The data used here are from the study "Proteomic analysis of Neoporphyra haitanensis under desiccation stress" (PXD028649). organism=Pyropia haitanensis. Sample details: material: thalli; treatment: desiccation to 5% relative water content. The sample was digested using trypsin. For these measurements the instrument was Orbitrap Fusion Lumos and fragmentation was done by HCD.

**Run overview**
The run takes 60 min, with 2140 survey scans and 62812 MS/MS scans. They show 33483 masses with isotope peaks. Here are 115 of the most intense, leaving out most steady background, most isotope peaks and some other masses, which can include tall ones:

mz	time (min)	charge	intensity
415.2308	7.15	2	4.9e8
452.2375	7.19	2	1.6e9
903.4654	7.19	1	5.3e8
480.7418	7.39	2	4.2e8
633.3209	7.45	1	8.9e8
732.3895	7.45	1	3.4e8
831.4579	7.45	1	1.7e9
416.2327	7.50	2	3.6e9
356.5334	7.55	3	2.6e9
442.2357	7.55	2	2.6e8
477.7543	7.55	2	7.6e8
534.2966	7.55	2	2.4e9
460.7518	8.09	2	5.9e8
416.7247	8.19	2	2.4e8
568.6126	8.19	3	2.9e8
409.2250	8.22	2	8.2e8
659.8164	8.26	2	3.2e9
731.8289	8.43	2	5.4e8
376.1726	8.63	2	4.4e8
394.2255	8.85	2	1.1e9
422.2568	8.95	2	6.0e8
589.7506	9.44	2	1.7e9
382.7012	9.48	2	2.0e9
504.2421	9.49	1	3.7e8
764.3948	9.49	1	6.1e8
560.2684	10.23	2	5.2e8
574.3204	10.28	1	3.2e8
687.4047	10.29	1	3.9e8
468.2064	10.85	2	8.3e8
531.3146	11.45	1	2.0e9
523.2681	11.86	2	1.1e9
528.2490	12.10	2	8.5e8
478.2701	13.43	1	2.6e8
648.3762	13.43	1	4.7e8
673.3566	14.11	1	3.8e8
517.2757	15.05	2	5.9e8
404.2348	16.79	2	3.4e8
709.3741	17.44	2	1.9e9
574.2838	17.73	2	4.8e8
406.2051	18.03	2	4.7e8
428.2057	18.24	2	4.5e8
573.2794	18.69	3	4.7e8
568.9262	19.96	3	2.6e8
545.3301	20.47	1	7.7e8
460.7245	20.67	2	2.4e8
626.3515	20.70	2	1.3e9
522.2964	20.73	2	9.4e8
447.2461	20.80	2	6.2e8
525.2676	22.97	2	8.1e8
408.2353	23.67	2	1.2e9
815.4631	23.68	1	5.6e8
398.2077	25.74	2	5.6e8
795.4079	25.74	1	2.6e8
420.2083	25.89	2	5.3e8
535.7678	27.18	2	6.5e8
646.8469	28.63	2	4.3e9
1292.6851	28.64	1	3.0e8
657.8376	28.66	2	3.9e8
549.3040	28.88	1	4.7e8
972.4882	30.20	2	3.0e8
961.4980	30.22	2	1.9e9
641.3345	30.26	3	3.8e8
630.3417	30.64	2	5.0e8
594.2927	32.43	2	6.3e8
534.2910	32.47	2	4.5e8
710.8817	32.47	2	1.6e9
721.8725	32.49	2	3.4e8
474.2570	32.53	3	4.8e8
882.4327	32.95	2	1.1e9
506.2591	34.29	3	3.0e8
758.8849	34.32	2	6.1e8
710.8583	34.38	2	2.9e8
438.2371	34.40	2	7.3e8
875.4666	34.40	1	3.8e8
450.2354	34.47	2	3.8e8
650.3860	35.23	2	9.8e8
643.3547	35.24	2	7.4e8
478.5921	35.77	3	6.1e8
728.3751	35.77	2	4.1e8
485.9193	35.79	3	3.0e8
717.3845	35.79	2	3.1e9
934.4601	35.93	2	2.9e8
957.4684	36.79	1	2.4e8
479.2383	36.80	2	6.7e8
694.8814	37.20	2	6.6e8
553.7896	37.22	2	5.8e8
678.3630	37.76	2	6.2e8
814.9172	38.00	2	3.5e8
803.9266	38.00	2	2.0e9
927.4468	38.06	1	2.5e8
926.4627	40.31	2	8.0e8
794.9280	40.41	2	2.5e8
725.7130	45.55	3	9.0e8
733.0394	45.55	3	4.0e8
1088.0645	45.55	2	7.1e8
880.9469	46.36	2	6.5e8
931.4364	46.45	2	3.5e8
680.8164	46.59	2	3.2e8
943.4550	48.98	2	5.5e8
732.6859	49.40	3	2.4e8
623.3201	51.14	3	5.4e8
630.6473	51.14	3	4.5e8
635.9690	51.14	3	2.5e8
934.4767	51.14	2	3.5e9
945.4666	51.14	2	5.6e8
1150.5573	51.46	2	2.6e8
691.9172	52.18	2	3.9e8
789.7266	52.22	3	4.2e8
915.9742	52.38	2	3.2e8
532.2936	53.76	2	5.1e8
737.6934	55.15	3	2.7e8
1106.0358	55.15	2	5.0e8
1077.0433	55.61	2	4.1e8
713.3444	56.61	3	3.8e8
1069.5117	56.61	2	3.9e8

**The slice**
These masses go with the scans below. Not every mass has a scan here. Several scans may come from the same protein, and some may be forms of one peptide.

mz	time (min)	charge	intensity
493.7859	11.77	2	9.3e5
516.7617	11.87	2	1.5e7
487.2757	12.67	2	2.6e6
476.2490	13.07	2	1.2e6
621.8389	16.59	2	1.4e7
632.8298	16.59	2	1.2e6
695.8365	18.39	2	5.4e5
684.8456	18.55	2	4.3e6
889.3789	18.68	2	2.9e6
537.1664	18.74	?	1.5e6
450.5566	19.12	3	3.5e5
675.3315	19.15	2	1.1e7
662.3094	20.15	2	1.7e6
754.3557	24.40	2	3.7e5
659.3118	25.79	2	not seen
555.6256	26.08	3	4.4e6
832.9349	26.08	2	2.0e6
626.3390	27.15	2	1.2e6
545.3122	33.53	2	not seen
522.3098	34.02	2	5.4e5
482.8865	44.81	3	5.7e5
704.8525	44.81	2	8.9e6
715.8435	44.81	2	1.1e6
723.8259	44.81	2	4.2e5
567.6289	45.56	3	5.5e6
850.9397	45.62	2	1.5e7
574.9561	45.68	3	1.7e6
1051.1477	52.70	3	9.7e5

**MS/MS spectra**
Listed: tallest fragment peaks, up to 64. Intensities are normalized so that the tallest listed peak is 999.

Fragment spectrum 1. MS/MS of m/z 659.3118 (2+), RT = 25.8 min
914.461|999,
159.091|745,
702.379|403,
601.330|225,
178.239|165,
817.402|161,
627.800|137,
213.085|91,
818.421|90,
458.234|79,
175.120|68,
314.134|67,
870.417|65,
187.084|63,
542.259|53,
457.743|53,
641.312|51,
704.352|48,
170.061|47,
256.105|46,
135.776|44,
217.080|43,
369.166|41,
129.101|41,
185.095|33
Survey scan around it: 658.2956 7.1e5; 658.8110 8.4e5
Proposed sequence: ESWPDTPETVR selected as M+1
Conf.: 0.99
Alternatives: none
Ions assigned:
914.461|999 [y8],
159.091|745 [Imm-W],
702.379|403 [y6],
601.330|225 [y5],
178.239|165 [unassigned],
817.402|161 [y7],
627.800|137 [unassigned],
213.085|91 [unassigned],
818.421|90 [unassigned],
458.234|79 [unassigned],
175.120|68 [y1],
314.134|67 [PDT internal],
870.417|65 [unassigned],
187.084|63 [unassigned],
542.259|53 [y9-NH3^2],
457.743|53 [unassigned],
641.312|51 [unassigned],
704.352|48 [unassigned],
170.061|47 [unassigned],
256.105|46 [unassigned],
135.776|44 [unassigned],
217.080|43 [b2],
369.166|41 [unassigned],
129.101|41 [unassigned],
185.095|33 [unassigned]

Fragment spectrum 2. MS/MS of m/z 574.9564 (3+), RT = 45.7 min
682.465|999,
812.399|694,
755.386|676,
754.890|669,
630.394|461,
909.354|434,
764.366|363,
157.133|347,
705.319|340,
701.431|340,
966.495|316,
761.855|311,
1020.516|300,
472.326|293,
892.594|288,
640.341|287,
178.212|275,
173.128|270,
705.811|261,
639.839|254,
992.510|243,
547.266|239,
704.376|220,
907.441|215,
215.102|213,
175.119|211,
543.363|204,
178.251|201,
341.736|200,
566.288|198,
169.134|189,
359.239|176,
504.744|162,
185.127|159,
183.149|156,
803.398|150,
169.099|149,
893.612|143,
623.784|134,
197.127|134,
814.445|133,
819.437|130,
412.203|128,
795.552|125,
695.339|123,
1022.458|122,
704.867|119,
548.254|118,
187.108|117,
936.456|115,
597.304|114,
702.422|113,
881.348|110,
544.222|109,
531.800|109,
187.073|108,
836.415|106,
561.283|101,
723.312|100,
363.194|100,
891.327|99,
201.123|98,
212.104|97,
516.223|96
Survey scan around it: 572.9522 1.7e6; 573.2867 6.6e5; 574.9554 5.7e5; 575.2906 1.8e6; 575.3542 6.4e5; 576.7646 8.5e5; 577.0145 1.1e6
Proposed sequence: VDTESEPELASALAIR, carrying a sodium ion in place of a proton (+21.982 Da) at an undetermined site
Conf.: 0.90
Alternatives: none
Ions assigned:
682.465|999 [unassigned],
812.399|694 [y15^2],
755.386|676 [y14^2 M+1],
754.890|669 [y14^2],
630.394|461 [y6],
909.354|434 [b8],
764.366|363 [unassigned],
157.133|347 [unassigned],
705.319|340 [unassigned],
701.431|340 [y7],
966.495|316 [unassigned],
761.855|311 [unassigned],
1020.516|300 [unassigned],
472.326|293 [y4],
892.594|288 [unassigned],
640.341|287 [y12^2 M+1],
178.212|275 [unassigned],
173.128|270 [unassigned],
705.811|261 [unassigned],
639.839|254 [y12^2],
992.510|243 [unassigned],
547.266|239 [unassigned],
704.376|220 [unassigned],
907.441|215 [unassigned],
215.102|213 [b2],
175.119|211 [y1],
543.363|204 [y5],
178.251|201 [unassigned],
341.736|200 [unassigned],
566.288|198 [unassigned],
169.134|189 [unassigned],
359.239|176 [y3],
504.744|162 [unassigned],
185.127|159 [unassigned],
183.149|156 [unassigned],
803.398|150 [y15-H2O^2],
169.099|149 [unassigned],
893.612|143 [unassigned],
623.784|134 [unassigned],
197.127|134 [unassigned],
814.445|133 [unassigned],
819.437|130 [unassigned],
412.203|128 [unassigned],
795.552|125 [unassigned],
695.339|123 [unassigned],
1022.458|122 [unassigned],
704.867|119 [unassigned],
548.254|118 [unassigned],
187.108|117 [a2],
936.456|115 [unassigned],
597.304|114 [unassigned],
702.422|113 [unassigned],
881.348|110 [a8],
544.222|109 [unassigned],
531.800|109 [y10^2],
187.073|108 [unassigned],
836.415|106 [unassigned],
561.283|101 [unassigned],
723.312|100 [unassigned],
363.194|100 [unassigned],
891.327|99 [b8-H2O],
201.123|98 [unassigned],
212.104|97 [unassigned],
516.223|96 [unassigned]

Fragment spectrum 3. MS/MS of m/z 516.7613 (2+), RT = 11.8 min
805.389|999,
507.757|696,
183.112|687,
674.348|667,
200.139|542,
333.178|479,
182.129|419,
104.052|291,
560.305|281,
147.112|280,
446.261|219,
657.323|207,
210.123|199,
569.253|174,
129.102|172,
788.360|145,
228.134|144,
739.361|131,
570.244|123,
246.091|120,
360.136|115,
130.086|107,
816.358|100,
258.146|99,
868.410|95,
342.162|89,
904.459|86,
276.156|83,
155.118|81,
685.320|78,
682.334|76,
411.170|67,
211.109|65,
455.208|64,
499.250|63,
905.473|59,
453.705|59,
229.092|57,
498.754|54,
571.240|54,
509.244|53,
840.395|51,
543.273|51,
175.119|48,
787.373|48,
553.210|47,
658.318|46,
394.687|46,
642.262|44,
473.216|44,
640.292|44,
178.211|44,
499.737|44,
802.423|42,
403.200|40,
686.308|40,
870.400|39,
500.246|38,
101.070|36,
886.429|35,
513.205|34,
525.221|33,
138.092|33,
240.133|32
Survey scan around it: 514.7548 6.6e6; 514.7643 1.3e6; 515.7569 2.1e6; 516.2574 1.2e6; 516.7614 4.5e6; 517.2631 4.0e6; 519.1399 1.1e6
Proposed sequence: QVMNNLGEK
Conf.: 0.99
Alternatives: none
Ions assigned:
805.389|999 [y7],
507.757|696 [prec-H2O^2],
183.112|687 [unassigned],
674.348|667 [y6],
200.139|542 [a2],
333.178|479 [y3],
182.129|419 [unassigned],
104.052|291 [Imm-M],
560.305|281 [y5],
147.112|280 [y1],
446.261|219 [y4],
657.323|207 [y6-NH3],
210.123|199 [b2-H2O],
569.253|174 [b5-H2O],
129.102|172 [y1-H2O],
788.360|145 [y7-NH3],
228.134|144 [b2],
739.361|131 [b7-H2O],
570.244|123 [unassigned],
246.091|120 [MN internal],
360.136|115 [MNN internal],
130.086|107 [y1-NH3],
816.358|100 [unassigned],
258.146|99 [y2-H2O],
868.410|95 [unassigned],
342.162|89 [unassigned],
904.459|86 [y8],
276.156|83 [y2],
155.118|81 [unassigned],
685.320|78 [unassigned],
682.334|76 [b6-H2O],
411.170|67 [unassigned],
211.109|65 [b2-NH3],
455.208|64 [b4-H2O],
499.250|63 [unassigned],
905.473|59 [unassigned],
453.705|59 [unassigned],
229.092|57 [NN internal],
498.754|54 [unassigned],
571.240|54 [unassigned],
509.244|53 [unassigned],
840.395|51 [unassigned],
543.273|51 [y5-NH3],
175.119|48 [unassigned],
787.373|48 [y7-H2O],
553.210|47 [unassigned],
658.318|46 [unassigned],
394.687|46 [y7-NH3^2],
642.262|44 [unassigned],
473.216|44 [b4],
640.292|44 [unassigned],
178.211|44 [unassigned],
499.737|44 [unassigned],
802.423|42 [unassigned],
403.200|40 [y7^2],
686.308|40 [unassigned],
870.400|39 [unassigned],
500.246|38 [unassigned],
101.070|36 [a1],
886.429|35 [unassigned],
513.205|34 [unassigned],
525.221|33 [unassigned],
138.092|33 [unassigned],
240.133|32 [unassigned]

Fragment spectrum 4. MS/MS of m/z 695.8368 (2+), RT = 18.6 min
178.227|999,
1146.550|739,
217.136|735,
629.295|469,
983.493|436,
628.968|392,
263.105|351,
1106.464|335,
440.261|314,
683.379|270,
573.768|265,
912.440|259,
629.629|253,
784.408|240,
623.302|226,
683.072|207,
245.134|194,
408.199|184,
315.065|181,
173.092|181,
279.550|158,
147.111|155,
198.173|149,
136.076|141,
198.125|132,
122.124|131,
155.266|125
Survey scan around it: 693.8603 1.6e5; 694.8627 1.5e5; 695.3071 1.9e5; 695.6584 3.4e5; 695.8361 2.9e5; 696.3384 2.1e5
Proposed sequence: MIYAASQEAVASK with a sodium ion in place of a proton (+21.982 Da); the site is not settled
Conf.: 0.40
Alternatives: none
Ions assigned:
178.227|999 [unassigned],
1146.550|739 [y11],
217.136|735 [a2],
629.295|469 [unassigned],
983.493|436 [y10],
628.968|392 [unassigned],
263.105|351 [unassigned],
1106.464|335 [unassigned],
440.261|314 [unassigned],
683.379|270 [unassigned],
573.768|265 [y11^2],
912.440|259 [y9],
629.629|253 [unassigned],
784.408|240 [unassigned],
623.302|226 [unassigned],
683.072|207 [unassigned],
245.134|194 [b2],
408.199|184 [b3],
315.065|181 [unassigned],
173.092|181 [unassigned],
279.550|158 [unassigned],
147.111|155 [y1],
198.173|149 [unassigned],
136.076|141 [Imm-Y],
198.125|132 [unassigned],
122.124|131 [unassigned],
155.266|125 [unassigned]

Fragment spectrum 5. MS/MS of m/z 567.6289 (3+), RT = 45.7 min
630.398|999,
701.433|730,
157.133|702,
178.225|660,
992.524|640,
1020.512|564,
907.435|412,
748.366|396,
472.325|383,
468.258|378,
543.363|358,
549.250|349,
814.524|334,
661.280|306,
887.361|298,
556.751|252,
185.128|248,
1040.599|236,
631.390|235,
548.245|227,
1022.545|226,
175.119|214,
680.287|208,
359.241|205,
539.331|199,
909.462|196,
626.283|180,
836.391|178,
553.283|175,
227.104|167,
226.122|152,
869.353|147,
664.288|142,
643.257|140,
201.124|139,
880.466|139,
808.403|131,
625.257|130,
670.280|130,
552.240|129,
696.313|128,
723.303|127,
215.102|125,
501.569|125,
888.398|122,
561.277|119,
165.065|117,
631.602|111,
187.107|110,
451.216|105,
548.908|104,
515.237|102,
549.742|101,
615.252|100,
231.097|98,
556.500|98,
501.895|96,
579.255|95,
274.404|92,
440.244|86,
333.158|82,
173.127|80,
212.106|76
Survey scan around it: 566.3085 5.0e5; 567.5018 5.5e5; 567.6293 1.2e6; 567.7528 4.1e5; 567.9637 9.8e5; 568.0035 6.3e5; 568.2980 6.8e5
Against scan 2, this peptide measures about 21.98 Da lighter. Recurring here: scan 2's b2, y1, y3, y4, y5, y6 and y7. Moved by the same mass: scan 2's b8 to 887.36.
Proposed sequence: VDTESEPELASALAIR
Conf.: 0.99
Alternatives: none
Ions assigned:
630.398|999 [y6],
701.433|730 [y7],
157.133|702 [unassigned],
178.225|660 [unassigned],
992.524|640 [unassigned],
1020.512|564 [unassigned],
907.435|412 [unassigned],
748.366|396 [unassigned],
472.325|383 [y4],
468.258|378 [unassigned],
543.363|358 [y5],
549.250|349 [unassigned],
814.524|334 [y8],
661.280|306 [b6],
887.361|298 [b8],
556.751|252 [unassigned],
185.128|248 [unassigned],
1040.599|236 [y10],
631.390|235 [unassigned],
548.245|227 [unassigned],
1022.545|226 [unassigned],
175.119|214 [y1],
680.287|208 [unassigned],
359.241|205 [y3],
539.331|199 [unassigned],
909.462|196 [unassigned],
626.283|180 [unassigned],
836.391|178 [unassigned],
553.283|175 [unassigned],
227.104|167 [unassigned],
226.122|152 [unassigned],
869.353|147 [b8-H2O],
664.288|142 [unassigned],
643.257|140 [b6-H2O],
201.124|139 [unassigned],
880.466|139 [unassigned],
808.403|131 [unassigned],
625.257|130 [unassigned],
670.280|130 [unassigned],
552.240|129 [unassigned],
696.313|128 [unassigned],
723.303|127 [unassigned],
215.102|125 [b2],
501.569|125 [unassigned],
888.398|122 [unassigned],
561.277|119 [unassigned],
165.065|117 [unassigned],
631.602|111 [unassigned],
187.107|110 [a2],
451.216|105 [unassigned],
548.908|104 [unassigned],
515.237|102 [unassigned],
549.742|101 [unassigned],
615.252|100 [unassigned],
231.097|98 [unassigned],
556.500|98 [unassigned],
501.895|96 [unassigned],
579.255|95 [unassigned],
274.404|92 [unassigned],
440.244|86 [unassigned],
333.158|82 [unassigned],
173.127|80 [unassigned],
212.106|76 [unassigned]

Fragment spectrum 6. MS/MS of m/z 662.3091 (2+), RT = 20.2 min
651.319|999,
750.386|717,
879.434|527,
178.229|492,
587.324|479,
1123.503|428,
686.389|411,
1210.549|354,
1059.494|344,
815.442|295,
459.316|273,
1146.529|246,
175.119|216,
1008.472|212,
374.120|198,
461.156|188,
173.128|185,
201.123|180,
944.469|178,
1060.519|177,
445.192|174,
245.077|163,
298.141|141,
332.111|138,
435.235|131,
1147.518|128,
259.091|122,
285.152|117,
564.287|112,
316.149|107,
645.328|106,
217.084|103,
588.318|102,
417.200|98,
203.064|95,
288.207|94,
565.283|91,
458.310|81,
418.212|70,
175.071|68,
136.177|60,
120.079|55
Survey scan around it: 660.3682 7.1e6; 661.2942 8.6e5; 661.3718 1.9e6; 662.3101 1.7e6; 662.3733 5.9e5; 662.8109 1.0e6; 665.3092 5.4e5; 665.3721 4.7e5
Proposed sequence: LSDEEVSEM[Oxidation]IR
Conf.: 0.99
Alternatives: none
Ions assigned:
651.319|999 [y5],
750.386|717 [y6],
879.434|527 [y7],
178.229|492 [unassigned],
587.324|479 [unassigned],
1123.503|428 [y9],
686.389|411 [y6-CH4SO],
1210.549|354 [y10],
1059.494|344 [unassigned],
815.442|295 [unassigned],
459.316|273 [unassigned],
1146.529|246 [y10-CH4SO],
175.119|216 [y1],
1008.472|212 [y8],
374.120|198 [DEE internal],
461.156|188 [SDEE internal],
173.128|185 [a2],
201.123|180 [b2],
944.469|178 [y8-CH4SO],
1060.519|177 [unassigned],
445.192|174 [b4],
245.077|163 [DE internal],
298.141|141 [b3-H2O],
332.111|138 [SDE internal],
435.235|131 [y3],
1147.518|128 [unassigned],
259.091|122 [unassigned],
285.152|117 [unassigned],
564.287|112 [y4],
316.149|107 [b3],
645.328|106 [unassigned],
217.084|103 [SE internal],
588.318|102 [unassigned],
417.200|98 [a4],
203.064|95 [unassigned],
288.207|94 [y2],
565.283|91 [unassigned],
458.310|81 [unassigned],
418.212|70 [y3-NH3],
175.071|68 [unassigned],
136.177|60 [unassigned],
120.079|55 [unassigned]

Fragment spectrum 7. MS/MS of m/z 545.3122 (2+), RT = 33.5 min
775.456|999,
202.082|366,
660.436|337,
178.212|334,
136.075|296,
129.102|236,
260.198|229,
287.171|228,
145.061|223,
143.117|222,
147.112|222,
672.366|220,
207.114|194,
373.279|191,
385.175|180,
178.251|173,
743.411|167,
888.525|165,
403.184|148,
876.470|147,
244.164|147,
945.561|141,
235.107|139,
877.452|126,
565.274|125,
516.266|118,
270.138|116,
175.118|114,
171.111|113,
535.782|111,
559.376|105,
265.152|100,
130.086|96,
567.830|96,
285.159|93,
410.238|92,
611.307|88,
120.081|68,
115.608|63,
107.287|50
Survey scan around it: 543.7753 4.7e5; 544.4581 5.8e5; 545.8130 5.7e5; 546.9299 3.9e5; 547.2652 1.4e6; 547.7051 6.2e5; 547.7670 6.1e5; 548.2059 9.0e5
Proposed sequence: SGGLDTSVILK
Conf.: 0.99
Alternatives: none
Ions assigned:
775.456|999 [y7],
202.082|366 [b3],
660.436|337 [y6],
178.212|334 [unassigned],
136.075|296 [unassigned],
129.102|236 [y1-H2O],
260.198|229 [y2],
287.171|228 [unassigned],
145.061|223 [b2],
143.117|222 [GL-CO internal],
147.112|222 [y1],
672.366|220 [unassigned],
207.114|194 [unassigned],
373.279|191 [y3],
385.175|180 [unassigned],
178.251|173 [unassigned],
743.411|167 [unassigned],
888.525|165 [y8],
403.184|148 [DTSV internal],
876.470|147 [unassigned],
244.164|147 [unassigned],
945.561|141 [y9],
235.107|139 [unassigned],
877.452|126 [unassigned],
565.274|125 [unassigned],
516.266|118 [unassigned],
270.138|116 [unassigned],
175.118|114 [unassigned],
171.111|113 [GL internal],
535.782|111 [unassigned],
559.376|105 [y5],
265.152|100 [unassigned],
130.086|96 [y1-NH3],
567.830|96 [unassigned],
285.159|93 [unassigned],
410.238|92 [unassigned],
611.307|88 [unassigned],
120.081|68 [unassigned],
115.608|63 [unassigned],
107.287|50 [unassigned]

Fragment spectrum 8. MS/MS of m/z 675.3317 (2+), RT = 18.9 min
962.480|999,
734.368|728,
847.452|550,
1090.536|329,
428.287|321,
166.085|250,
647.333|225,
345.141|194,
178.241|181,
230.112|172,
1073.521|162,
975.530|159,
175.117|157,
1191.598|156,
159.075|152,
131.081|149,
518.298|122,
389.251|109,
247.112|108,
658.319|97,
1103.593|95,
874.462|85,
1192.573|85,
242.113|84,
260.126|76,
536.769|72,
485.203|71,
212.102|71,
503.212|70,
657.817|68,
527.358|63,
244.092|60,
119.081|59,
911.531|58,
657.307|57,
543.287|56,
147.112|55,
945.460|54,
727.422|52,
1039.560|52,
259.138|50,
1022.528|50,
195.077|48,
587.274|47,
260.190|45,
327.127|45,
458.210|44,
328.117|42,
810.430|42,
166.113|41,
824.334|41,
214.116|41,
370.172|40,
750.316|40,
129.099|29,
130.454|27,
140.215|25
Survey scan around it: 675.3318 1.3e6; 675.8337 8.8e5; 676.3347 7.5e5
Proposed sequence: SATQDLSEETIR
Conf.: 0.99
Alternatives: none
Ions assigned:
962.480|999 [y8],
734.368|728 [y6],
847.452|550 [y7],
1090.536|329 [y9],
428.287|321 [unassigned],
166.085|250 [unassigned],
647.333|225 [y5],
345.141|194 [TQD internal],
178.241|181 [unassigned],
230.112|172 [TQ internal],
1073.521|162 [y9-NH3],
975.530|159 [unassigned],
175.117|157 [y1],
1191.598|156 [y10],
159.075|152 [b2],
131.081|149 [a2],
518.298|122 [y4],
389.251|109 [y3],
247.112|108 [unassigned],
658.319|97 [unassigned],
1103.593|95 [unassigned],
874.462|85 [unassigned],
1192.573|85 [unassigned],
242.113|84 [b3-H2O],
260.126|76 [b3],
536.769|72 [y9-H2O^2],
485.203|71 [b5-H2O],
212.102|71 [TQ-H2O internal],
503.212|70 [b5],
657.817|68 [unassigned],
527.358|63 [unassigned],
244.092|60 [QD internal],
119.081|59 [unassigned],
911.531|58 [unassigned],
657.307|57 [unassigned],
543.287|56 [unassigned],
147.112|55 [unassigned],
945.460|54 [y8-NH3],
727.422|52 [unassigned],
1039.560|52 [unassigned],
259.138|50 [unassigned],
1022.528|50 [unassigned],
195.077|48 [unassigned],
587.274|47 [unassigned],
260.190|45 [unassigned],
327.127|45 [TQD-H2O internal],
458.210|44 [unassigned],
328.117|42 [unassigned],
810.430|42 [unassigned],
166.113|41 [unassigned],
824.334|41 [unassigned],
214.116|41 [unassigned],
370.172|40 [b4-H2O],
750.316|40 [unassigned],
129.099|29 [unassigned],
130.454|27 [unassigned],
140.215|25 [unassigned]

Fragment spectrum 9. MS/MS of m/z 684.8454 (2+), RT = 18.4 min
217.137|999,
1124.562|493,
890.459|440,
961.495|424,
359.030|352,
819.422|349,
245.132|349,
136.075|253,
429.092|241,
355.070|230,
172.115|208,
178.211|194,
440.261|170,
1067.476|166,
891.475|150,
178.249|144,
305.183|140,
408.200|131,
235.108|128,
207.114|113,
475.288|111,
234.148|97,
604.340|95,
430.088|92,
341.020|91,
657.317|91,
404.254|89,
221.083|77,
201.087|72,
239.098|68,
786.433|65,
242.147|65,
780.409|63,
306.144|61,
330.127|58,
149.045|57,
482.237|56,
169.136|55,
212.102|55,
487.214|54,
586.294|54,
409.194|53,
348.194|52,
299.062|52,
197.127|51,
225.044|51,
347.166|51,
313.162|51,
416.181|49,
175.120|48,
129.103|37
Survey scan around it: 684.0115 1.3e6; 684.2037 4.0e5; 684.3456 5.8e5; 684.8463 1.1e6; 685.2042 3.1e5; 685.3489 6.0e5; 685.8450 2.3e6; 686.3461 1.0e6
Proposed sequence: MIYAASQEAVASK
Conf.: 0.99
Alternatives: none
Ions assigned:
217.137|999 [a2],
1124.562|493 [y11],
890.459|440 [y9],
961.495|424 [y10],
359.030|352 [unassigned],
819.422|349 [y8],
245.132|349 [b2],
136.075|253 [Imm-Y],
429.092|241 [unassigned],
355.070|230 [unassigned],
172.115|208 [unassigned],
178.211|194 [unassigned],
440.261|170 [unassigned],
1067.476|166 [unassigned],
891.475|150 [unassigned],
178.249|144 [unassigned],
305.183|140 [y3],
408.200|131 [b3],
235.108|128 [YA internal],
207.114|113 [YA-CO internal],
475.288|111 [y5],
234.148|97 [y2],
604.340|95 [unassigned],
430.088|92 [unassigned],
341.020|91 [unassigned],
657.317|91 [unassigned],
404.254|89 [y4],
221.083|77 [unassigned],
201.087|72 [EA internal],
239.098|68 [unassigned],
786.433|65 [unassigned],
242.147|65 [unassigned],
780.409|63 [unassigned],
306.144|61 [YAA internal],
330.127|58 [unassigned],
149.045|57 [unassigned],
482.237|56 [unassigned],
169.136|55 [unassigned],
212.102|55 [unassigned],
487.214|54 [unassigned],
586.294|54 [unassigned],
409.194|53 [unassigned],
348.194|52 [IYA internal],
299.062|52 [unassigned],
197.127|51 [unassigned],
225.044|51 [unassigned],
347.166|51 [unassigned],
313.162|51 [unassigned],
416.181|49 [ASQE internal],
175.120|48 [unassigned],
129.103|37 [y1-H2O]

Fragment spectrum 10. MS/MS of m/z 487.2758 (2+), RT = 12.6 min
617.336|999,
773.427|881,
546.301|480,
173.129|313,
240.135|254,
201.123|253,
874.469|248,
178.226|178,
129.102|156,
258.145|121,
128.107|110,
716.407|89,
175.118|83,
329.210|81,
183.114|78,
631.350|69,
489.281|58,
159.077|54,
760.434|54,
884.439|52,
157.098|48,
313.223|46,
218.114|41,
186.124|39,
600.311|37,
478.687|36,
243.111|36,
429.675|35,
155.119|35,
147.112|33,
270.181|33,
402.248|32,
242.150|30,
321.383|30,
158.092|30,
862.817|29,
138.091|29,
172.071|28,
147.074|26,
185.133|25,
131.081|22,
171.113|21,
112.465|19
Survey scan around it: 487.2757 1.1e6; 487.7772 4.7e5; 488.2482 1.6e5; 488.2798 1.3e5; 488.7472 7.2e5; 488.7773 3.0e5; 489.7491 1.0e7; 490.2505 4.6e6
Proposed sequence: VTGVAGSLNR
Conf.: 0.99
Alternatives: none
Ions assigned:
617.336|999 [y6],
773.427|881 [y8],
546.301|480 [y5],
173.129|313 [a2],
240.135|254 [b3-H2O],
201.123|253 [b2],
874.469|248 [y9],
178.226|178 [unassigned],
129.102|156 [GV-CO internal],
258.145|121 [b3],
128.107|110 [unassigned],
716.407|89 [y7],
175.118|83 [y1],
329.210|81 [unassigned],
183.114|78 [b2-H2O],
631.350|69 [unassigned],
489.281|58 [y4],
159.077|54 [TG internal],
760.434|54 [unassigned],
884.439|52 [unassigned],
157.098|48 [GV internal],
313.223|46 [unassigned],
218.114|41 [unassigned],
186.124|39 [unassigned],
600.311|37 [y6-NH3],
478.687|36 [unassigned],
243.111|36 [unassigned],
429.675|35 [unassigned],
155.119|35 [unassigned],
147.112|33 [unassigned],
270.181|33 [unassigned],
402.248|32 [y3],
242.150|30 [unassigned],
321.383|30 [unassigned],
158.092|30 [y1-NH3],
862.817|29 [unassigned],
138.091|29 [unassigned],
172.071|28 [unassigned],
147.074|26 [unassigned],
185.133|25 [unassigned],
131.081|22 [TG-CO internal],
171.113|21 [VA internal],
112.465|19 [unassigned]

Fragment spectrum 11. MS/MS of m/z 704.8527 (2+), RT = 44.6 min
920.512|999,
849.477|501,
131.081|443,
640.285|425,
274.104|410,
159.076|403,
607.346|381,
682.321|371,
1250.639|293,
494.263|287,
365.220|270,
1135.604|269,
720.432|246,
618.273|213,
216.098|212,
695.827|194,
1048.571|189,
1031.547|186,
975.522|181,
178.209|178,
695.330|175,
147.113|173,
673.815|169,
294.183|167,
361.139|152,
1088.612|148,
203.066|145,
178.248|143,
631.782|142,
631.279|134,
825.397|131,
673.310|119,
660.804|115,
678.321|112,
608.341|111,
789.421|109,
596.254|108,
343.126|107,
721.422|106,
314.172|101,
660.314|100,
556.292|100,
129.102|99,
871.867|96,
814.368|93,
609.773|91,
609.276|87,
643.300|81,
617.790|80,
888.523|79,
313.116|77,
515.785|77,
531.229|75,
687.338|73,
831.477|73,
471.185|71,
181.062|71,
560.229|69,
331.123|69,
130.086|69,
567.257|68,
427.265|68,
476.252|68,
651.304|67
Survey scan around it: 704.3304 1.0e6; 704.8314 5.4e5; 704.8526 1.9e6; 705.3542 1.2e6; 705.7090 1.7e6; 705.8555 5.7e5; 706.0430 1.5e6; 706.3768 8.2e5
Proposed sequence: SADSQAEILEAFK
Conf.: 0.99
Alternatives: none
Ions assigned:
920.512|999 [y8],
849.477|501 [y7],
131.081|443 [a2],
640.285|425 [unassigned],
274.104|410 [b3],
159.076|403 [b2],
607.346|381 [y5],
682.321|371 [unassigned],
1250.639|293 [y11],
494.263|287 [y4],
365.220|270 [y3],
1135.604|269 [y10],
720.432|246 [y6],
618.273|213 [unassigned],
216.098|212 [SQ internal],
695.827|194 [unassigned],
1048.571|189 [y9],
1031.547|186 [y9-NH3],
975.522|181 [unassigned],
178.209|178 [unassigned],
695.330|175 [unassigned],
147.113|173 [y1],
673.815|169 [unassigned],
294.183|167 [y2],
361.139|152 [b4],
1088.612|148 [unassigned],
203.066|145 [DS internal],
178.248|143 [unassigned],
631.782|142 [unassigned],
631.279|134 [unassigned],
825.397|131 [unassigned],
673.310|119 [unassigned],
660.804|115 [unassigned],
678.321|112 [unassigned],
608.341|111 [unassigned],
789.421|109 [unassigned],
596.254|108 [unassigned],
343.126|107 [b4-H2O],
721.422|106 [unassigned],
314.172|101 [AEI internal],
660.314|100 [unassigned],
556.292|100 [unassigned],
129.102|99 [y1-H2O],
871.867|96 [unassigned],
814.368|93 [unassigned],
609.773|91 [unassigned],
609.276|87 [unassigned],
643.300|81 [unassigned],
617.790|80 [unassigned],
888.523|79 [unassigned],
313.116|77 [unassigned],
515.785|77 [y9-H2O^2],
531.229|75 [unassigned],
687.338|73 [unassigned],
831.477|73 [unassigned],
471.185|71 [b5-H2O],
181.062|71 [unassigned],
560.229|69 [b6],
331.123|69 [unassigned],
130.086|69 [y1-NH3],
567.257|68 [unassigned],
427.265|68 [unassigned],
476.252|68 [y4-H2O],
651.304|67 [unassigned]

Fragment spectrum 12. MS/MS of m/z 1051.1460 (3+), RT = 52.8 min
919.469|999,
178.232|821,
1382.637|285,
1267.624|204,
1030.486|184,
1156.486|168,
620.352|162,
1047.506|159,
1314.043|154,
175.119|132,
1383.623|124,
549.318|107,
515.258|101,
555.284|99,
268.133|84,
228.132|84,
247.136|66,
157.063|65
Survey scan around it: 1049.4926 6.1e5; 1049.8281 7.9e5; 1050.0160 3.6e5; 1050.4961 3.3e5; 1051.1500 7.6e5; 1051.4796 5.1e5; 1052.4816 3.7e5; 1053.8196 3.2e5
Proposed sequence: SSPTSLYSADLSSMENVDGYQPSDAGGFIR
Conf.: 0.60
Alternatives: none
Ions assigned:
919.469|999 [y9],
178.232|821 [unassigned],
1382.637|285 [y13],
1267.624|204 [y12],
1030.486|184 [y10-NH3],
1156.486|168 [unassigned],
620.352|162 [y6],
1047.506|159 [y10],
1314.043|154 [unassigned],
175.119|132 [y1],
1383.623|124 [unassigned],
549.318|107 [y5],
515.258|101 [y10-H2O^2],
555.284|99 [b6-H2O],
268.133|84 [unassigned],
228.132|84 [unassigned],
247.136|66 [unassigned],
157.063|65 [b2-H2O]

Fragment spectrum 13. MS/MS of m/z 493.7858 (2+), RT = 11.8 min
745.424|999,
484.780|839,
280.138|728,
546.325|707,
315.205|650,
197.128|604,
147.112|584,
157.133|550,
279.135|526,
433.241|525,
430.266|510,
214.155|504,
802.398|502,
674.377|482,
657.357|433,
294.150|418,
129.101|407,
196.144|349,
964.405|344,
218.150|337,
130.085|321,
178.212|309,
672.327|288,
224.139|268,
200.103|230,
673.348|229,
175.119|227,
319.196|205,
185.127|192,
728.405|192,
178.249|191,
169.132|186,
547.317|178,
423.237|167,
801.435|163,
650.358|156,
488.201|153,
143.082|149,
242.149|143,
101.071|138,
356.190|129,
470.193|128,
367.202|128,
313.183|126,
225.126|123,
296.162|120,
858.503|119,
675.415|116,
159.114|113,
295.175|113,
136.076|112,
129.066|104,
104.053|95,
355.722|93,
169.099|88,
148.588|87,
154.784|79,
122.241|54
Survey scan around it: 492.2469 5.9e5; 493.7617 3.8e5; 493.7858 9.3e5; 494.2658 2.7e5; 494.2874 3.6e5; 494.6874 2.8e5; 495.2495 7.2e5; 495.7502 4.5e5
Proposed sequence: QLAQINTAK
Conf.: 0.99
Alternatives: none
Ions assigned:
745.424|999 [y7],
484.780|839 [prec-H2O^2],
280.138|728 [unassigned],
546.325|707 [y5],
315.205|650 [unassigned],
197.128|604 [unassigned],
147.112|584 [y1],
157.133|550 [LA-CO internal],
279.135|526 [unassigned],
433.241|525 [y4],
430.266|510 [unassigned],
214.155|504 [a2],
802.398|502 [unassigned],
674.377|482 [y6],
657.357|433 [y6-NH3],
294.150|418 [unassigned],
129.101|407 [y1-H2O],
196.144|349 [unassigned],
964.405|344 [unassigned],
218.150|337 [y2],
130.085|321 [y1-NH3],
178.212|309 [unassigned],
672.327|288 [unassigned],
224.139|268 [b2-H2O],
200.103|230 [AQ internal],
673.348|229 [unassigned],
175.119|227 [unassigned],
319.196|205 [y3],
185.127|192 [LA internal],
728.405|192 [y7-NH3],
178.249|191 [unassigned],
169.132|186 [unassigned],
547.317|178 [unassigned],
423.237|167 [b4-H2O],
801.435|163 [unassigned],
650.358|156 [b6-H2O],
488.201|153 [unassigned],
143.082|149 [unassigned],
242.149|143 [b2],
101.071|138 [a1],
356.190|129 [QIN internal],
470.193|128 [unassigned],
367.202|128 [unassigned],
313.183|126 [b3],
225.126|123 [b2-NH3],
296.162|120 [b3-NH3],
858.503|119 [y8],
675.415|116 [unassigned],
159.114|113 [unassigned],
295.175|113 [b3-H2O],
136.076|112 [unassigned],
129.066|104 [unassigned],
104.053|95 [unassigned],
355.722|93 [unassigned],
169.099|88 [unassigned],
148.588|87 [unassigned],
154.784|79 [unassigned],
122.241|54 [unassigned]

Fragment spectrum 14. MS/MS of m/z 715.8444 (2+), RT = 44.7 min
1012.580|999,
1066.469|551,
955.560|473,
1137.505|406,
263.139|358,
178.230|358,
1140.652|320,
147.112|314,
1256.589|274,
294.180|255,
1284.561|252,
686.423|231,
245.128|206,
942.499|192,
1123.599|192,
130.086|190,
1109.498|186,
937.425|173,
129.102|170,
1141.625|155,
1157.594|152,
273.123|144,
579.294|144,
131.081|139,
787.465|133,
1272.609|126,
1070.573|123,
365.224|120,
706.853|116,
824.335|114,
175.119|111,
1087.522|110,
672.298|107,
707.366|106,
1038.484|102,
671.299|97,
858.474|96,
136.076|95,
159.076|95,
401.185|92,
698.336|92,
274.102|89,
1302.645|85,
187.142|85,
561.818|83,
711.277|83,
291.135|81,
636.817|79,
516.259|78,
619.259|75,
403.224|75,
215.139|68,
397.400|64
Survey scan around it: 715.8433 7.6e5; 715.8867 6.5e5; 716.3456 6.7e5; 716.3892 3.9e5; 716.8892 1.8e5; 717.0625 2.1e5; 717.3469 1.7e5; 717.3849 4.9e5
Relative to scan 11, this peptide measures about 21.98 Da heavier. The peaks in common include that scan's b2, b3, y1, y2 and y3. Moved by the same mass: that scan's y8 to 942.50, y10 to 1157.59, y11 to 1272.61.
Proposed sequence: SADSQAEILEAFK with a sodium ion in place of a proton (+21.982 Da); the site is not settled
Conf.: 0.90
Alternatives: none
Ions assigned:
1012.580|999 [unassigned],
1066.469|551 [b10],
955.560|473 [unassigned],
1137.505|406 [b11],
263.139|358 [unassigned],
178.230|358 [unassigned],
1140.652|320 [unassigned],
147.112|314 [y1],
1256.589|274 [unassigned],
294.180|255 [y2],
1284.561|252 [b12],
686.423|231 [unassigned],
245.128|206 [unassigned],
942.499|192 [y8],
1123.599|192 [unassigned],
130.086|190 [y1-NH3],
1109.498|186 [unassigned],
937.425|173 [b9],
129.102|170 [y1-H2O],
1141.625|155 [unassigned],
1157.594|152 [y10],
273.123|144 [unassigned],
579.294|144 [y10^2],
131.081|139 [a2],
787.465|133 [unassigned],
1272.609|126 [y11],
1070.573|123 [unassigned],
365.224|120 [y3],
706.853|116 [unassigned],
824.335|114 [b8],
175.119|111 [unassigned],
1087.522|110 [unassigned],
672.298|107 [unassigned],
707.366|106 [unassigned],
1038.484|102 [unassigned],
671.299|97 [unassigned],
858.474|96 [unassigned],
136.076|95 [unassigned],
159.076|95 [b2],
401.185|92 [unassigned],
698.336|92 [unassigned],
274.102|89 [b3],
1302.645|85 [unassigned],
187.142|85 [unassigned],
561.818|83 [unassigned],
711.277|83 [unassigned],
291.135|81 [unassigned],
636.817|79 [y11^2],
516.259|78 [unassigned],
619.259|75 [unassigned],
403.224|75 [unassigned],
215.139|68 [unassigned],
397.400|64 [unassigned]

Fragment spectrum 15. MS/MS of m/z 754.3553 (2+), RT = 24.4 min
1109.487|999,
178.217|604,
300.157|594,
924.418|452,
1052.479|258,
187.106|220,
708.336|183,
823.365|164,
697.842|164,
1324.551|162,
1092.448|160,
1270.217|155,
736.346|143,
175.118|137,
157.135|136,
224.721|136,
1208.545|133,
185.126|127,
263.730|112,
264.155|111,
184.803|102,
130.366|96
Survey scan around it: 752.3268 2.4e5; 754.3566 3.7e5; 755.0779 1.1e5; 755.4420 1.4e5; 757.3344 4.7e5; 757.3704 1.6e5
Proposed sequence: IADVGQTDDFEAAR
Conf.: 0.99
Alternatives: none
Ions assigned:
1109.487|999 [y10],
178.217|604 [unassigned],
300.157|594 [b3],
924.418|452 [y8],
1052.479|258 [y9],
187.106|220 [unassigned],
708.336|183 [y6],
823.365|164 [y7],
697.842|164 [unassigned],
1324.551|162 [unassigned],
1092.448|160 [y10-NH3],
1270.217|155 [unassigned],
736.346|143 [unassigned],
175.118|137 [y1],
157.135|136 [a2],
224.721|136 [unassigned],
1208.545|133 [y11],
185.126|127 [b2],
263.730|112 [unassigned],
264.155|111 [unassigned],
184.803|102 [unassigned],
130.366|96 [unassigned]

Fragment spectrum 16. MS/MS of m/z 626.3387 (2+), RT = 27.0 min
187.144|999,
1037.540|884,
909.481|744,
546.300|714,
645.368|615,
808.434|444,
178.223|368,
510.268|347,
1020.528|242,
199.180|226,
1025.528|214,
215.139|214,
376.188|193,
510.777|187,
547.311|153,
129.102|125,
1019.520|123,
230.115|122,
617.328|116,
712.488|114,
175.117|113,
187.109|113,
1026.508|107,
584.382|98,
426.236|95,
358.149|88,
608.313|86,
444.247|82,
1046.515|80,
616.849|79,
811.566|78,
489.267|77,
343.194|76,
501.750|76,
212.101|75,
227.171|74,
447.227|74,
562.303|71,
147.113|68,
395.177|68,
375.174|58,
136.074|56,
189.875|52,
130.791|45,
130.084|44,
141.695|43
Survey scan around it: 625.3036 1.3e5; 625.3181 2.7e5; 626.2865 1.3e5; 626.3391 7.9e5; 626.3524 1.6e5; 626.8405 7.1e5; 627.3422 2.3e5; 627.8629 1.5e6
Proposed sequence: TIQTYVGLSNR
Conf.: 0.99
Alternatives: none
Ions assigned:
187.144|999 [a2],
1037.540|884 [y9],
909.481|744 [y8],
546.300|714 [y5],
645.368|615 [y6],
808.434|444 [y7],
178.223|368 [unassigned],
510.268|347 [y9-H2O^2],
1020.528|242 [y9-NH3],
199.180|226 [unassigned],
1025.528|214 [unassigned],
215.139|214 [b2],
376.188|193 [y3],
510.777|187 [unassigned],
547.311|153 [unassigned],
129.102|125 [unassigned],
1019.520|123 [y9-H2O],
230.115|122 [QT internal],
617.328|116 [prec-H2O^2],
712.488|114 [unassigned],
175.117|113 [y1],
187.109|113 [unassigned],
1026.508|107 [unassigned],
584.382|98 [unassigned],
426.236|95 [b4-H2O],
358.149|88 [unassigned],
608.313|86 [unassigned],
444.247|82 [b4],
1046.515|80 [unassigned],
616.849|79 [unassigned],
811.566|78 [unassigned],
489.267|77 [unassigned],
343.194|76 [b3],
501.750|76 [unassigned],
212.101|75 [QT-H2O internal],
227.171|74 [unassigned],
447.227|74 [unassigned],
562.303|71 [unassigned],
147.113|68 [unassigned],
395.177|68 [unassigned],
375.174|58 [unassigned],
136.074|56 [Imm-Y],
189.875|52 [unassigned],
130.791|45 [unassigned],
130.084|44 [unassigned],
141.695|43 [unassigned]

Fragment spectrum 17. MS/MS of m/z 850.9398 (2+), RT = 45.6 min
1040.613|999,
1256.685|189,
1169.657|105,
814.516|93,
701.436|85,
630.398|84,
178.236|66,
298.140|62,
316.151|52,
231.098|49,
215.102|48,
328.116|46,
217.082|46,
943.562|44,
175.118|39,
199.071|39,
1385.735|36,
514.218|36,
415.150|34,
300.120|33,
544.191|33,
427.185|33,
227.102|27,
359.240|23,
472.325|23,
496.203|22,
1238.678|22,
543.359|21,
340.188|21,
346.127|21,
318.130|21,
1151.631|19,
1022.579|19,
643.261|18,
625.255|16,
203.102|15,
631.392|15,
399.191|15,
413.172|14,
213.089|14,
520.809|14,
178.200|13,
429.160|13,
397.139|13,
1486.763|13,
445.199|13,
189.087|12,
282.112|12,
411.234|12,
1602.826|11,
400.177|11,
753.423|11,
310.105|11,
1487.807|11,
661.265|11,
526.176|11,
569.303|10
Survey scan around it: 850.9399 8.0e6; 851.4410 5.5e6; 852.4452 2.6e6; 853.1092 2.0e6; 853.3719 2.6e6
Same neutral mass as scan 5, in a different charge state and at about the same time. The peaks in common include scan 5's y1, y3, y4, y5, y6, y7, y8 and y10.
Proposed sequence: VDTESEPELASALAIR
Conf.: 0.99
Alternatives: none
Ions assigned:
1040.613|999 [y10],
1256.685|189 [y12],
1169.657|105 [y11],
814.516|93 [y8],
701.436|85 [y7],
630.398|84 [y6],
178.236|66 [unassigned],
298.140|62 [b3-H2O],
316.151|52 [b3],
231.098|49 [TE internal],
215.102|48 [b2],
328.116|46 [DTE-H2O internal],
217.082|46 [DT internal],
943.562|44 [y9],
175.118|39 [y1],
199.071|39 [DT-H2O internal],
1385.735|36 [y13],
514.218|36 [b5-H2O],
415.150|34 [unassigned],
300.120|33 [TES-H2O internal],
544.191|33 [unassigned],
427.185|33 [b4-H2O],
227.102|27 [EP internal],
359.240|23 [y3],
472.325|23 [y4],
496.203|22 [unassigned],
1238.678|22 [y12-H2O],
543.359|21 [y5],
340.188|21 [PEL internal],
346.127|21 [DTE internal],
318.130|21 [TES internal],
1151.631|19 [y11-H2O],
1022.579|19 [unassigned],
643.261|18 [b6-H2O],
625.255|16 [unassigned],
203.102|15 [TE-CO internal],
631.392|15 [unassigned],
399.191|15 [unassigned],
413.172|14 [unassigned],
213.089|14 [TE-H2O internal],
520.809|14 [y10^2],
178.200|13 [unassigned],
429.160|13 [unassigned],
397.139|13 [unassigned],
1486.763|13 [y14],
445.199|13 [b4],
189.087|12 [DT-CO internal],
282.112|12 [unassigned],
411.234|12 [unassigned],
1602.826|11 [unassigned],
400.177|11 [unassigned],
753.423|11 [unassigned],
310.105|11 [unassigned],
1487.807|11 [unassigned],
661.265|11 [b6],
526.176|11 [unassigned],
569.303|10 [unassigned]

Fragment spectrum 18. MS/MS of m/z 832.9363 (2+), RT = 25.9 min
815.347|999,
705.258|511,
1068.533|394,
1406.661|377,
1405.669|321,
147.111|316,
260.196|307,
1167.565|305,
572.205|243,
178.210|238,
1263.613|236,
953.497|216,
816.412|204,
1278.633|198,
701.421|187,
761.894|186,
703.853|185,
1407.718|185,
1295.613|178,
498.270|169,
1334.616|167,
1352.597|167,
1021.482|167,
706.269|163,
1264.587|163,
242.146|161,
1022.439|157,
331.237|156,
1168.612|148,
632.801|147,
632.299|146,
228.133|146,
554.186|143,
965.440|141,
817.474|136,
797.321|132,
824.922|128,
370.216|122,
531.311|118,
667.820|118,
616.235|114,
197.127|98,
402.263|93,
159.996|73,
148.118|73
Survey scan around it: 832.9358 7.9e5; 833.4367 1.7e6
Proposed sequence: AAVQQVDHDGLEAALK
Conf.: 0.99
Alternatives: none
Ions assigned:
815.347|999 [unassigned],
705.258|511 [unassigned],
1068.533|394 [y10],
1406.661|377 [b14 M+1],
1405.669|321 [b14],
147.111|316 [y1],
260.196|307 [y2],
1167.565|305 [unassigned],
572.205|243 [unassigned],
178.210|238 [unassigned],
1263.613|236 [b12],
953.497|216 [y9],
816.412|204 [unassigned],
1278.633|198 [y12-NH3],
701.421|187 [y7],
761.894|186 [y14^2],
703.853|185 [y13-NH3^2],
1407.718|185 [unassigned],
1295.613|178 [unassigned],
498.270|169 [b5],
1334.616|167 [b13],
1352.597|167 [unassigned],
1021.482|167 [b10],
706.269|163 [unassigned],
1264.587|163 [unassigned],
242.146|161 [b3],
1022.439|157 [unassigned],
331.237|156 [y3],
1168.612|148 [unassigned],
632.801|147 [b12^2 M+1],
632.299|146 [b12^2],
228.133|146 [VQ internal],
554.186|143 [unassigned],
965.440|141 [unassigned],
817.474|136 [unassigned],
797.321|132 [unassigned],
824.922|128 [unassigned],
370.216|122 [b4],
531.311|118 [y5],
667.820|118 [b13^2],
616.235|114 [unassigned],
197.127|98 [unassigned],
402.263|93 [unassigned],
159.996|73 [unassigned],
148.118|73 [unassigned]

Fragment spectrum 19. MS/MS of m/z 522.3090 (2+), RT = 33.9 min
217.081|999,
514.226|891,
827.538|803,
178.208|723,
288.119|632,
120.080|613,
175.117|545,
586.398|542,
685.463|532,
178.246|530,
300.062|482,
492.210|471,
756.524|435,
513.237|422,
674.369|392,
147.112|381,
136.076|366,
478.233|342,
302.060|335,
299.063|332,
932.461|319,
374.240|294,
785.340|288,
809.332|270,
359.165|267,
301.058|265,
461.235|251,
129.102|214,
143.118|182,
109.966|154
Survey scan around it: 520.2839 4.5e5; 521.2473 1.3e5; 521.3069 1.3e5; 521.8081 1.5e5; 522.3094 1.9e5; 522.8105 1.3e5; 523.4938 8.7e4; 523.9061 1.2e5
Proposed sequence: no peptide assigned

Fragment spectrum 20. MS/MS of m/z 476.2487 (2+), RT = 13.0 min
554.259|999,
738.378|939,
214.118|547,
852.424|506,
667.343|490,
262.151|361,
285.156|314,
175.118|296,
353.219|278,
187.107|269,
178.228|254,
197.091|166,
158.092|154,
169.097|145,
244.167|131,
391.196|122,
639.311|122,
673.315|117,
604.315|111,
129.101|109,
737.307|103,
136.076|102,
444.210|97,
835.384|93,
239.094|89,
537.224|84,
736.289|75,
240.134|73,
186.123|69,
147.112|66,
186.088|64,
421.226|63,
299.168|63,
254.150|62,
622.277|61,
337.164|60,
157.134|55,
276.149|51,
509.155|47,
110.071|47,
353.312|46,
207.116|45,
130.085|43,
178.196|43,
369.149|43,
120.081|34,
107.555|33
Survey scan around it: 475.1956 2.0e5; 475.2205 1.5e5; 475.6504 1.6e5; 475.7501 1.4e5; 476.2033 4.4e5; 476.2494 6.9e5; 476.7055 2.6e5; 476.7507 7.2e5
Proposed sequence: VNAIYESR
Conf.: 0.99
Alternatives: none
Ions assigned:
554.259|999 [y4],
738.378|939 [y6],
214.118|547 [b2],
852.424|506 [y7],
667.343|490 [y5],
262.151|361 [y2],
285.156|314 [b3],
175.118|296 [y1],
353.219|278 [unassigned],
187.107|269 [unassigned],
178.228|254 [unassigned],
197.091|166 [b2-NH3],
158.092|154 [y1-NH3],
169.097|145 [unassigned],
244.167|131 [unassigned],
391.196|122 [y3],
639.311|122 [unassigned],
673.315|117 [b6-NH3],
604.315|111 [unassigned],
129.101|109 [unassigned],
737.307|103 [unassigned],
136.076|102 [Imm-Y],
444.210|97 [unassigned],
835.384|93 [unassigned],
239.094|89 [unassigned],
537.224|84 [y4-NH3],
736.289|75 [unassigned],
240.134|73 [unassigned],
186.123|69 [a2],
147.112|66 [unassigned],
186.088|64 [NA internal],
421.226|63 [unassigned],
299.168|63 [unassigned],
254.150|62 [unassigned],
622.277|61 [unassigned],
337.164|60 [unassigned],
157.134|55 [unassigned],
276.149|51 [unassigned],
509.155|47 [unassigned],
110.071|47 [unassigned],
353.312|46 [unassigned],
207.116|45 [unassigned],
130.085|43 [unassigned],
178.196|43 [unassigned],
369.149|43 [unassigned],
120.081|34 [unassigned],
107.555|33 [unassigned]

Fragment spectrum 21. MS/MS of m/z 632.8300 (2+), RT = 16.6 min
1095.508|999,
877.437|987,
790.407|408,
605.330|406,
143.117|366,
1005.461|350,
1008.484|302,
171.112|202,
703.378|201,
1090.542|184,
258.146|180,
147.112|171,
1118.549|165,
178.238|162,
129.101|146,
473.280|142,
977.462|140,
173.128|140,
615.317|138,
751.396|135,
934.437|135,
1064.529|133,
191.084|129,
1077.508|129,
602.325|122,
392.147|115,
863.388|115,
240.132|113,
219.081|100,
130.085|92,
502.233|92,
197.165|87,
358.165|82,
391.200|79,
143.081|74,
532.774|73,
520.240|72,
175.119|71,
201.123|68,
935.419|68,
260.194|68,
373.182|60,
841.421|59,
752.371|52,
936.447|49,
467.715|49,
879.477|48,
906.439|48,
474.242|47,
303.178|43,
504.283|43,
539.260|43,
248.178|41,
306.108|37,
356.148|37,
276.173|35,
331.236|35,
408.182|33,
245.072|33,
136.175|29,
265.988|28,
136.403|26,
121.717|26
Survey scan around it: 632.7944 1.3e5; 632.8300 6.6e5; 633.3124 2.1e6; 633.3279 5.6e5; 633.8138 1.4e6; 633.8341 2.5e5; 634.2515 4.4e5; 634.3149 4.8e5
Proposed sequence: SLGQQPTEAALK + a sodium ion in place of a proton (+21.982 Da) (site open)
Conf.: 0.90
Alternatives: none
Ions assigned:
1095.508|999 [unassigned],
877.437|987 [unassigned],
790.407|408 [unassigned],
605.330|406 [unassigned],
143.117|366 [unassigned],
1005.461|350 [b10],
1008.484|302 [unassigned],
171.112|202 [unassigned],
703.378|201 [unassigned],
1090.542|184 [unassigned],
258.146|180 [b3],
147.112|171 [y1],
1118.549|165 [b11],
178.238|162 [unassigned],
129.101|146 [y1-H2O],
473.280|142 [unassigned],
977.462|140 [a10],
173.128|140 [a2],
615.317|138 [unassigned],
751.396|135 [y7],
934.437|135 [b9],
1064.529|133 [y10],
191.084|129 [unassigned],
1077.508|129 [unassigned],
602.325|122 [unassigned],
392.147|115 [unassigned],
863.388|115 [b8],
240.132|113 [b3-H2O],
219.081|100 [unassigned],
130.085|92 [y1-NH3],
502.233|92 [unassigned],
197.165|87 [unassigned],
358.165|82 [unassigned],
391.200|79 [unassigned],
143.081|74 [unassigned],
532.774|73 [y10^2],
520.240|72 [unassigned],
175.119|71 [unassigned],
201.123|68 [b2],
935.419|68 [unassigned],
260.194|68 [y2],
373.182|60 [unassigned],
841.421|59 [unassigned],
752.371|52 [unassigned],
936.447|49 [unassigned],
467.715|49 [unassigned],
879.477|48 [unassigned],
906.439|48 [unassigned],
474.242|47 [unassigned],
303.178|43 [unassigned],
504.283|43 [unassigned],
539.260|43 [unassigned],
248.178|41 [unassigned],
306.108|37 [unassigned],
356.148|37 [unassigned],
276.173|35 [unassigned],
331.236|35 [y3],
408.182|33 [unassigned],
245.072|33 [unassigned],
136.175|29 [unassigned],
265.988|28 [unassigned],
136.403|26 [unassigned],
121.717|26 [unassigned]

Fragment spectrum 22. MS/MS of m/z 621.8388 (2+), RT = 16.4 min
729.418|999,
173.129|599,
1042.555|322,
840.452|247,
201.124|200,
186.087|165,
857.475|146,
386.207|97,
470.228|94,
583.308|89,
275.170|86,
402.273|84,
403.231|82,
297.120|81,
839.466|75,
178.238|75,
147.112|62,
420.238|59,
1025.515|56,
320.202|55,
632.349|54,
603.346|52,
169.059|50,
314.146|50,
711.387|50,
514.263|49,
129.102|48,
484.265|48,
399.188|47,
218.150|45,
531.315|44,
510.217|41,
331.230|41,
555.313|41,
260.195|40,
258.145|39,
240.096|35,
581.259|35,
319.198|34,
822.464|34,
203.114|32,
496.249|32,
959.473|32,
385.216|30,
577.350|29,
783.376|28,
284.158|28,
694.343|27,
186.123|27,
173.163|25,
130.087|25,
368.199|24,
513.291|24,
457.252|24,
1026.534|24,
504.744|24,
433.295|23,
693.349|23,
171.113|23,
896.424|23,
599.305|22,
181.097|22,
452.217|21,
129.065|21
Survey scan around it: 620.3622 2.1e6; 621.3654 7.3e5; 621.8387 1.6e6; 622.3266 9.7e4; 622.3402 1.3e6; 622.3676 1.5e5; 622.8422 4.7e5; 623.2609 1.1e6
Compared with scan 21, the neutral mass is about 21.98 Da lighter. Shared peaks include that scan's b2, b3, y1, y2 and y3. Shifted by that mass: scan 21's y7 to 729.42, y10 to 1042.56.
Proposed sequence: SLGQQPTEAALK
Conf.: 0.99
Alternatives: none
Ions assigned:
729.418|999 [y7],
173.129|599 [a2],
1042.555|322 [y10],
840.452|247 [y8-NH3],
201.124|200 [b2],
186.087|165 [GQ internal],
857.475|146 [y8],
386.207|97 [b4],
470.228|94 [PTEAA internal],
583.308|89 [PTEAAL internal],
275.170|86 [unassigned],
402.273|84 [y4],
403.231|82 [unassigned],
297.120|81 [unassigned],
839.466|75 [y8-H2O],
178.238|75 [unassigned],
147.112|62 [y1],
420.238|59 [y8-H2O^2],
1025.515|56 [y10-NH3],
320.202|55 [unassigned],
632.349|54 [unassigned],
603.346|52 [unassigned],
169.059|50 [unassigned],
314.146|50 [GQQ internal],
711.387|50 [unassigned],
514.263|49 [b5],
129.102|48 [y1-H2O],
484.265|48 [y9-H2O^2],
399.188|47 [PTEA internal],
218.150|45 [unassigned],
531.315|44 [y5],
510.217|41 [unassigned],
331.230|41 [y3],
555.313|41 [unassigned],
260.195|40 [y2],
258.145|39 [b3],
240.096|35 [unassigned],
581.259|35 [unassigned],
319.198|34 [unassigned],
822.464|34 [unassigned],
203.114|32 [unassigned],
496.249|32 [b5-H2O],
959.473|32 [unassigned],
385.216|30 [unassigned],
577.350|29 [unassigned],
783.376|28 [unassigned],
284.158|28 [unassigned],
694.343|27 [b7-H2O],
186.123|27 [unassigned],
173.163|25 [unassigned],
130.087|25 [y1-NH3],
368.199|24 [b4-H2O],
513.291|24 [unassigned],
457.252|24 [unassigned],
1026.534|24 [unassigned],
504.744|24 [unassigned],
433.295|23 [unassigned],
693.349|23 [unassigned],
171.113|23 [LG internal],
896.424|23 [unassigned],
599.305|22 [unassigned],
181.097|22 [unassigned],
452.217|21 [unassigned],
129.065|21 [unassigned]

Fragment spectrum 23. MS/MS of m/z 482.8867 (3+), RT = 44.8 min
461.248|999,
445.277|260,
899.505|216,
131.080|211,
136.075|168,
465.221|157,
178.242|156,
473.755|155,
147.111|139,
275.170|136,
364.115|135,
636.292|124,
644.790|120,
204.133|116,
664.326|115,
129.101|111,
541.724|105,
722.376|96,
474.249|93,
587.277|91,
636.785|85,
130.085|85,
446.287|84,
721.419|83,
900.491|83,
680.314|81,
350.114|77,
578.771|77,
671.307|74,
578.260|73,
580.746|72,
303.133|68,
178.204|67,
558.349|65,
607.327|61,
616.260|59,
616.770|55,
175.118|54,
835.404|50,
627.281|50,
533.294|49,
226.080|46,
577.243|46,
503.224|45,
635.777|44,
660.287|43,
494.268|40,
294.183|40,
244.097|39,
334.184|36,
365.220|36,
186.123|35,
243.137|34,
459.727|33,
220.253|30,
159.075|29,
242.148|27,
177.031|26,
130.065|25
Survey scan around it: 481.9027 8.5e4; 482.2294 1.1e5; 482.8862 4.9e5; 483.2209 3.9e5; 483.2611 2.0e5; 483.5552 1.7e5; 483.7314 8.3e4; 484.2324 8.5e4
Relative to scan 11, this peptide measures about 37.95 Da heavier. Shared peaks include that scan's b2, y1, y2, y3 and y4.
Proposed sequence: SADSQAEILEAFK with a calcium ion in place of two protons (+37.947 Da); the site is not settled
Conf.: 0.90
Alternatives: none
Ions assigned:
461.248|999 [unassigned],
445.277|260 [unassigned],
899.505|216 [unassigned],
131.080|211 [a2],
136.075|168 [unassigned],
465.221|157 [unassigned],
178.242|156 [unassigned],
473.755|155 [unassigned],
147.111|139 [y1],
275.170|136 [unassigned],
364.115|135 [unassigned],
636.292|124 [unassigned],
644.790|120 [y11^2],
204.133|116 [unassigned],
664.326|115 [unassigned],
129.101|111 [unassigned],
541.724|105 [unassigned],
722.376|96 [unassigned],
474.249|93 [unassigned],
587.277|91 [y10^2],
636.785|85 [unassigned],
130.085|85 [y1-NH3],
446.287|84 [unassigned],
721.419|83 [unassigned],
900.491|83 [unassigned],
680.314|81 [y12^2],
350.114|77 [unassigned],
578.771|77 [y10-NH3^2],
671.307|74 [y12-H2O^2],
578.260|73 [unassigned],
580.746|72 [unassigned],
303.133|68 [unassigned],
178.204|67 [unassigned],
558.349|65 [unassigned],
607.327|61 [unassigned],
616.260|59 [unassigned],
616.770|55 [unassigned],
175.118|54 [unassigned],
835.404|50 [unassigned],
627.281|50 [unassigned],
533.294|49 [unassigned],
226.080|46 [unassigned],
577.243|46 [unassigned],
503.224|45 [unassigned],
635.777|44 [y11-H2O^2],
660.287|43 [unassigned],
494.268|40 [y4],
294.183|40 [y2],
244.097|39 [unassigned],
334.184|36 [unassigned],
365.220|36 [y3],
186.123|35 [unassigned],
243.137|34 [unassigned],
459.727|33 [unassigned],
220.253|30 [unassigned],
159.075|29 [b2],
242.148|27 [unassigned],
177.031|26 [unassigned],
130.065|25 [unassigned]

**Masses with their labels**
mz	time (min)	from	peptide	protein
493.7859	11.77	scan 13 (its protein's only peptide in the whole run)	QLAQINTAK	Uncharacterized protein (A0ACC3BIV8) (rests on one peptide)
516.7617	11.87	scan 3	QVMNNLGEK	Uncharacterized protein (A0ACC3BR62)
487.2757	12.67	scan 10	VTGVAGSLNR	Uncharacterized protein (A0ACC3C2J1)
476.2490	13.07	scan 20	VNAIYESR	Uncharacterized protein (A0ACC3C211)
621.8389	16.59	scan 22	SLGQQPTEAALK	Uncharacterized protein (A0ACC3BR62)
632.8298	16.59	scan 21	SLGQQPTEAALK with a sodium ion in place of a proton (+21.982 Da); the site is not settled	Uncharacterized protein (A0ACC3BR62)
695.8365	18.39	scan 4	MIYAASQEAVASK + a sodium ion in place of a proton (+21.982 Da) (site open) (only a guess)	Uncharacterized protein (A0ACC3BKF2), if the peptide is right
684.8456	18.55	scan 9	MIYAASQEAVASK	Uncharacterized protein (A0ACC3BKF2)
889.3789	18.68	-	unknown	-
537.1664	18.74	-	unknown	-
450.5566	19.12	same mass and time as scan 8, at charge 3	SATQDLSEETIR	Uncharacterized protein (A0ACC3BR62)
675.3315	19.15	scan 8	SATQDLSEETIR	Uncharacterized protein (A0ACC3BR62)
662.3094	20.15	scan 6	LSDEEVSEM[Oxidation]IR	Uncharacterized protein (A0ACC3BR62)
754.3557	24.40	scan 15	IADVGQTDDFEAAR	Uncharacterized protein (A0ACC3C211)
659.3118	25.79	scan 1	ESWPDTPETVR selected as M+1	Uncharacterized protein (A0ACC3C211)
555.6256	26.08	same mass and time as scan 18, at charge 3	AAVQQVDHDGLEAALK	Uncharacterized protein (A0ACC3BSI3)
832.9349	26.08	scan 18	AAVQQVDHDGLEAALK	Uncharacterized protein (A0ACC3BSI3)
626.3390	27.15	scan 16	TIQTYVGLSNR	Uncharacterized protein (A0ACC3C2J1)
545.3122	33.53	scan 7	SGGLDTSVILK	Uncharacterized protein (A0ACC3C211)
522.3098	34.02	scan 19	unknown	-
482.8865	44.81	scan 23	SADSQAEILEAFK and a calcium ion in place of two protons (+37.947 Da), position not fixed by the fragments	Uncharacterized protein (A0ACC3BR62)
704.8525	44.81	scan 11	SADSQAEILEAFK	Uncharacterized protein (A0ACC3BR62)
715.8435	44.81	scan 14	SADSQAEILEAFK with a sodium ion in place of a proton (+21.982 Da); the site is not settled	Uncharacterized protein (A0ACC3BR62)
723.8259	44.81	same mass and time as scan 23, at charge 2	SADSQAEILEAFK with a calcium ion in place of two protons (+37.947 Da); the site is not settled	Uncharacterized protein (A0ACC3BR62)
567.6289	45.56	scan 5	VDTESEPELASALAIR	Uncharacterized protein (A0ACC3BSI3)
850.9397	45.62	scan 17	VDTESEPELASALAIR	Uncharacterized protein (A0ACC3BSI3)
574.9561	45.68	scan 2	VDTESEPELASALAIR plus a sodium ion in place of a proton (+21.982 Da), site not determined	Uncharacterized protein (A0ACC3BSI3)
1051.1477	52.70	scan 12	SSPTSLYSADLSSMENVDGYQPSDAGGFIR (uncertain)	Uncharacterized protein (A0ACC3C211), if the peptide is right

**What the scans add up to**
- Scans 1, 7, 15 and 20: 4 peptides of Uncharacterized protein (I4F81_006401, A0ACC3C211, Pyropia yezoensis). These scans cover residues 34-44, 57-70, 101-108 and 236-246 of its 461 residues. Scan 12 may belong here too.
- Scans 2, 5, 17 and 18: 2 peptides of Uncharacterized protein (I4F81_003473, A0ACC3BSI3, Pyropia yezoensis). These scans cover residues 245-260 and 302-317 of its 352 residues.
- Scans 3, 6, 8, 11, 14, 21, 22 and 23: 5 peptides of Uncharacterized protein (I4F81_002976, A0ACC3BR62, Pyropia yezoensis). These scans cover residues 3-14, 42-53, 82-94 and 111-130 of its 151 residues.
- Scans 10 and 16: 2 peptides of Uncharacterized protein (I4F81_006554, A0ACC3C2J1, Pyropia yezoensis). These scans cover residues 849-859 and 866-875 of its 1035 residues.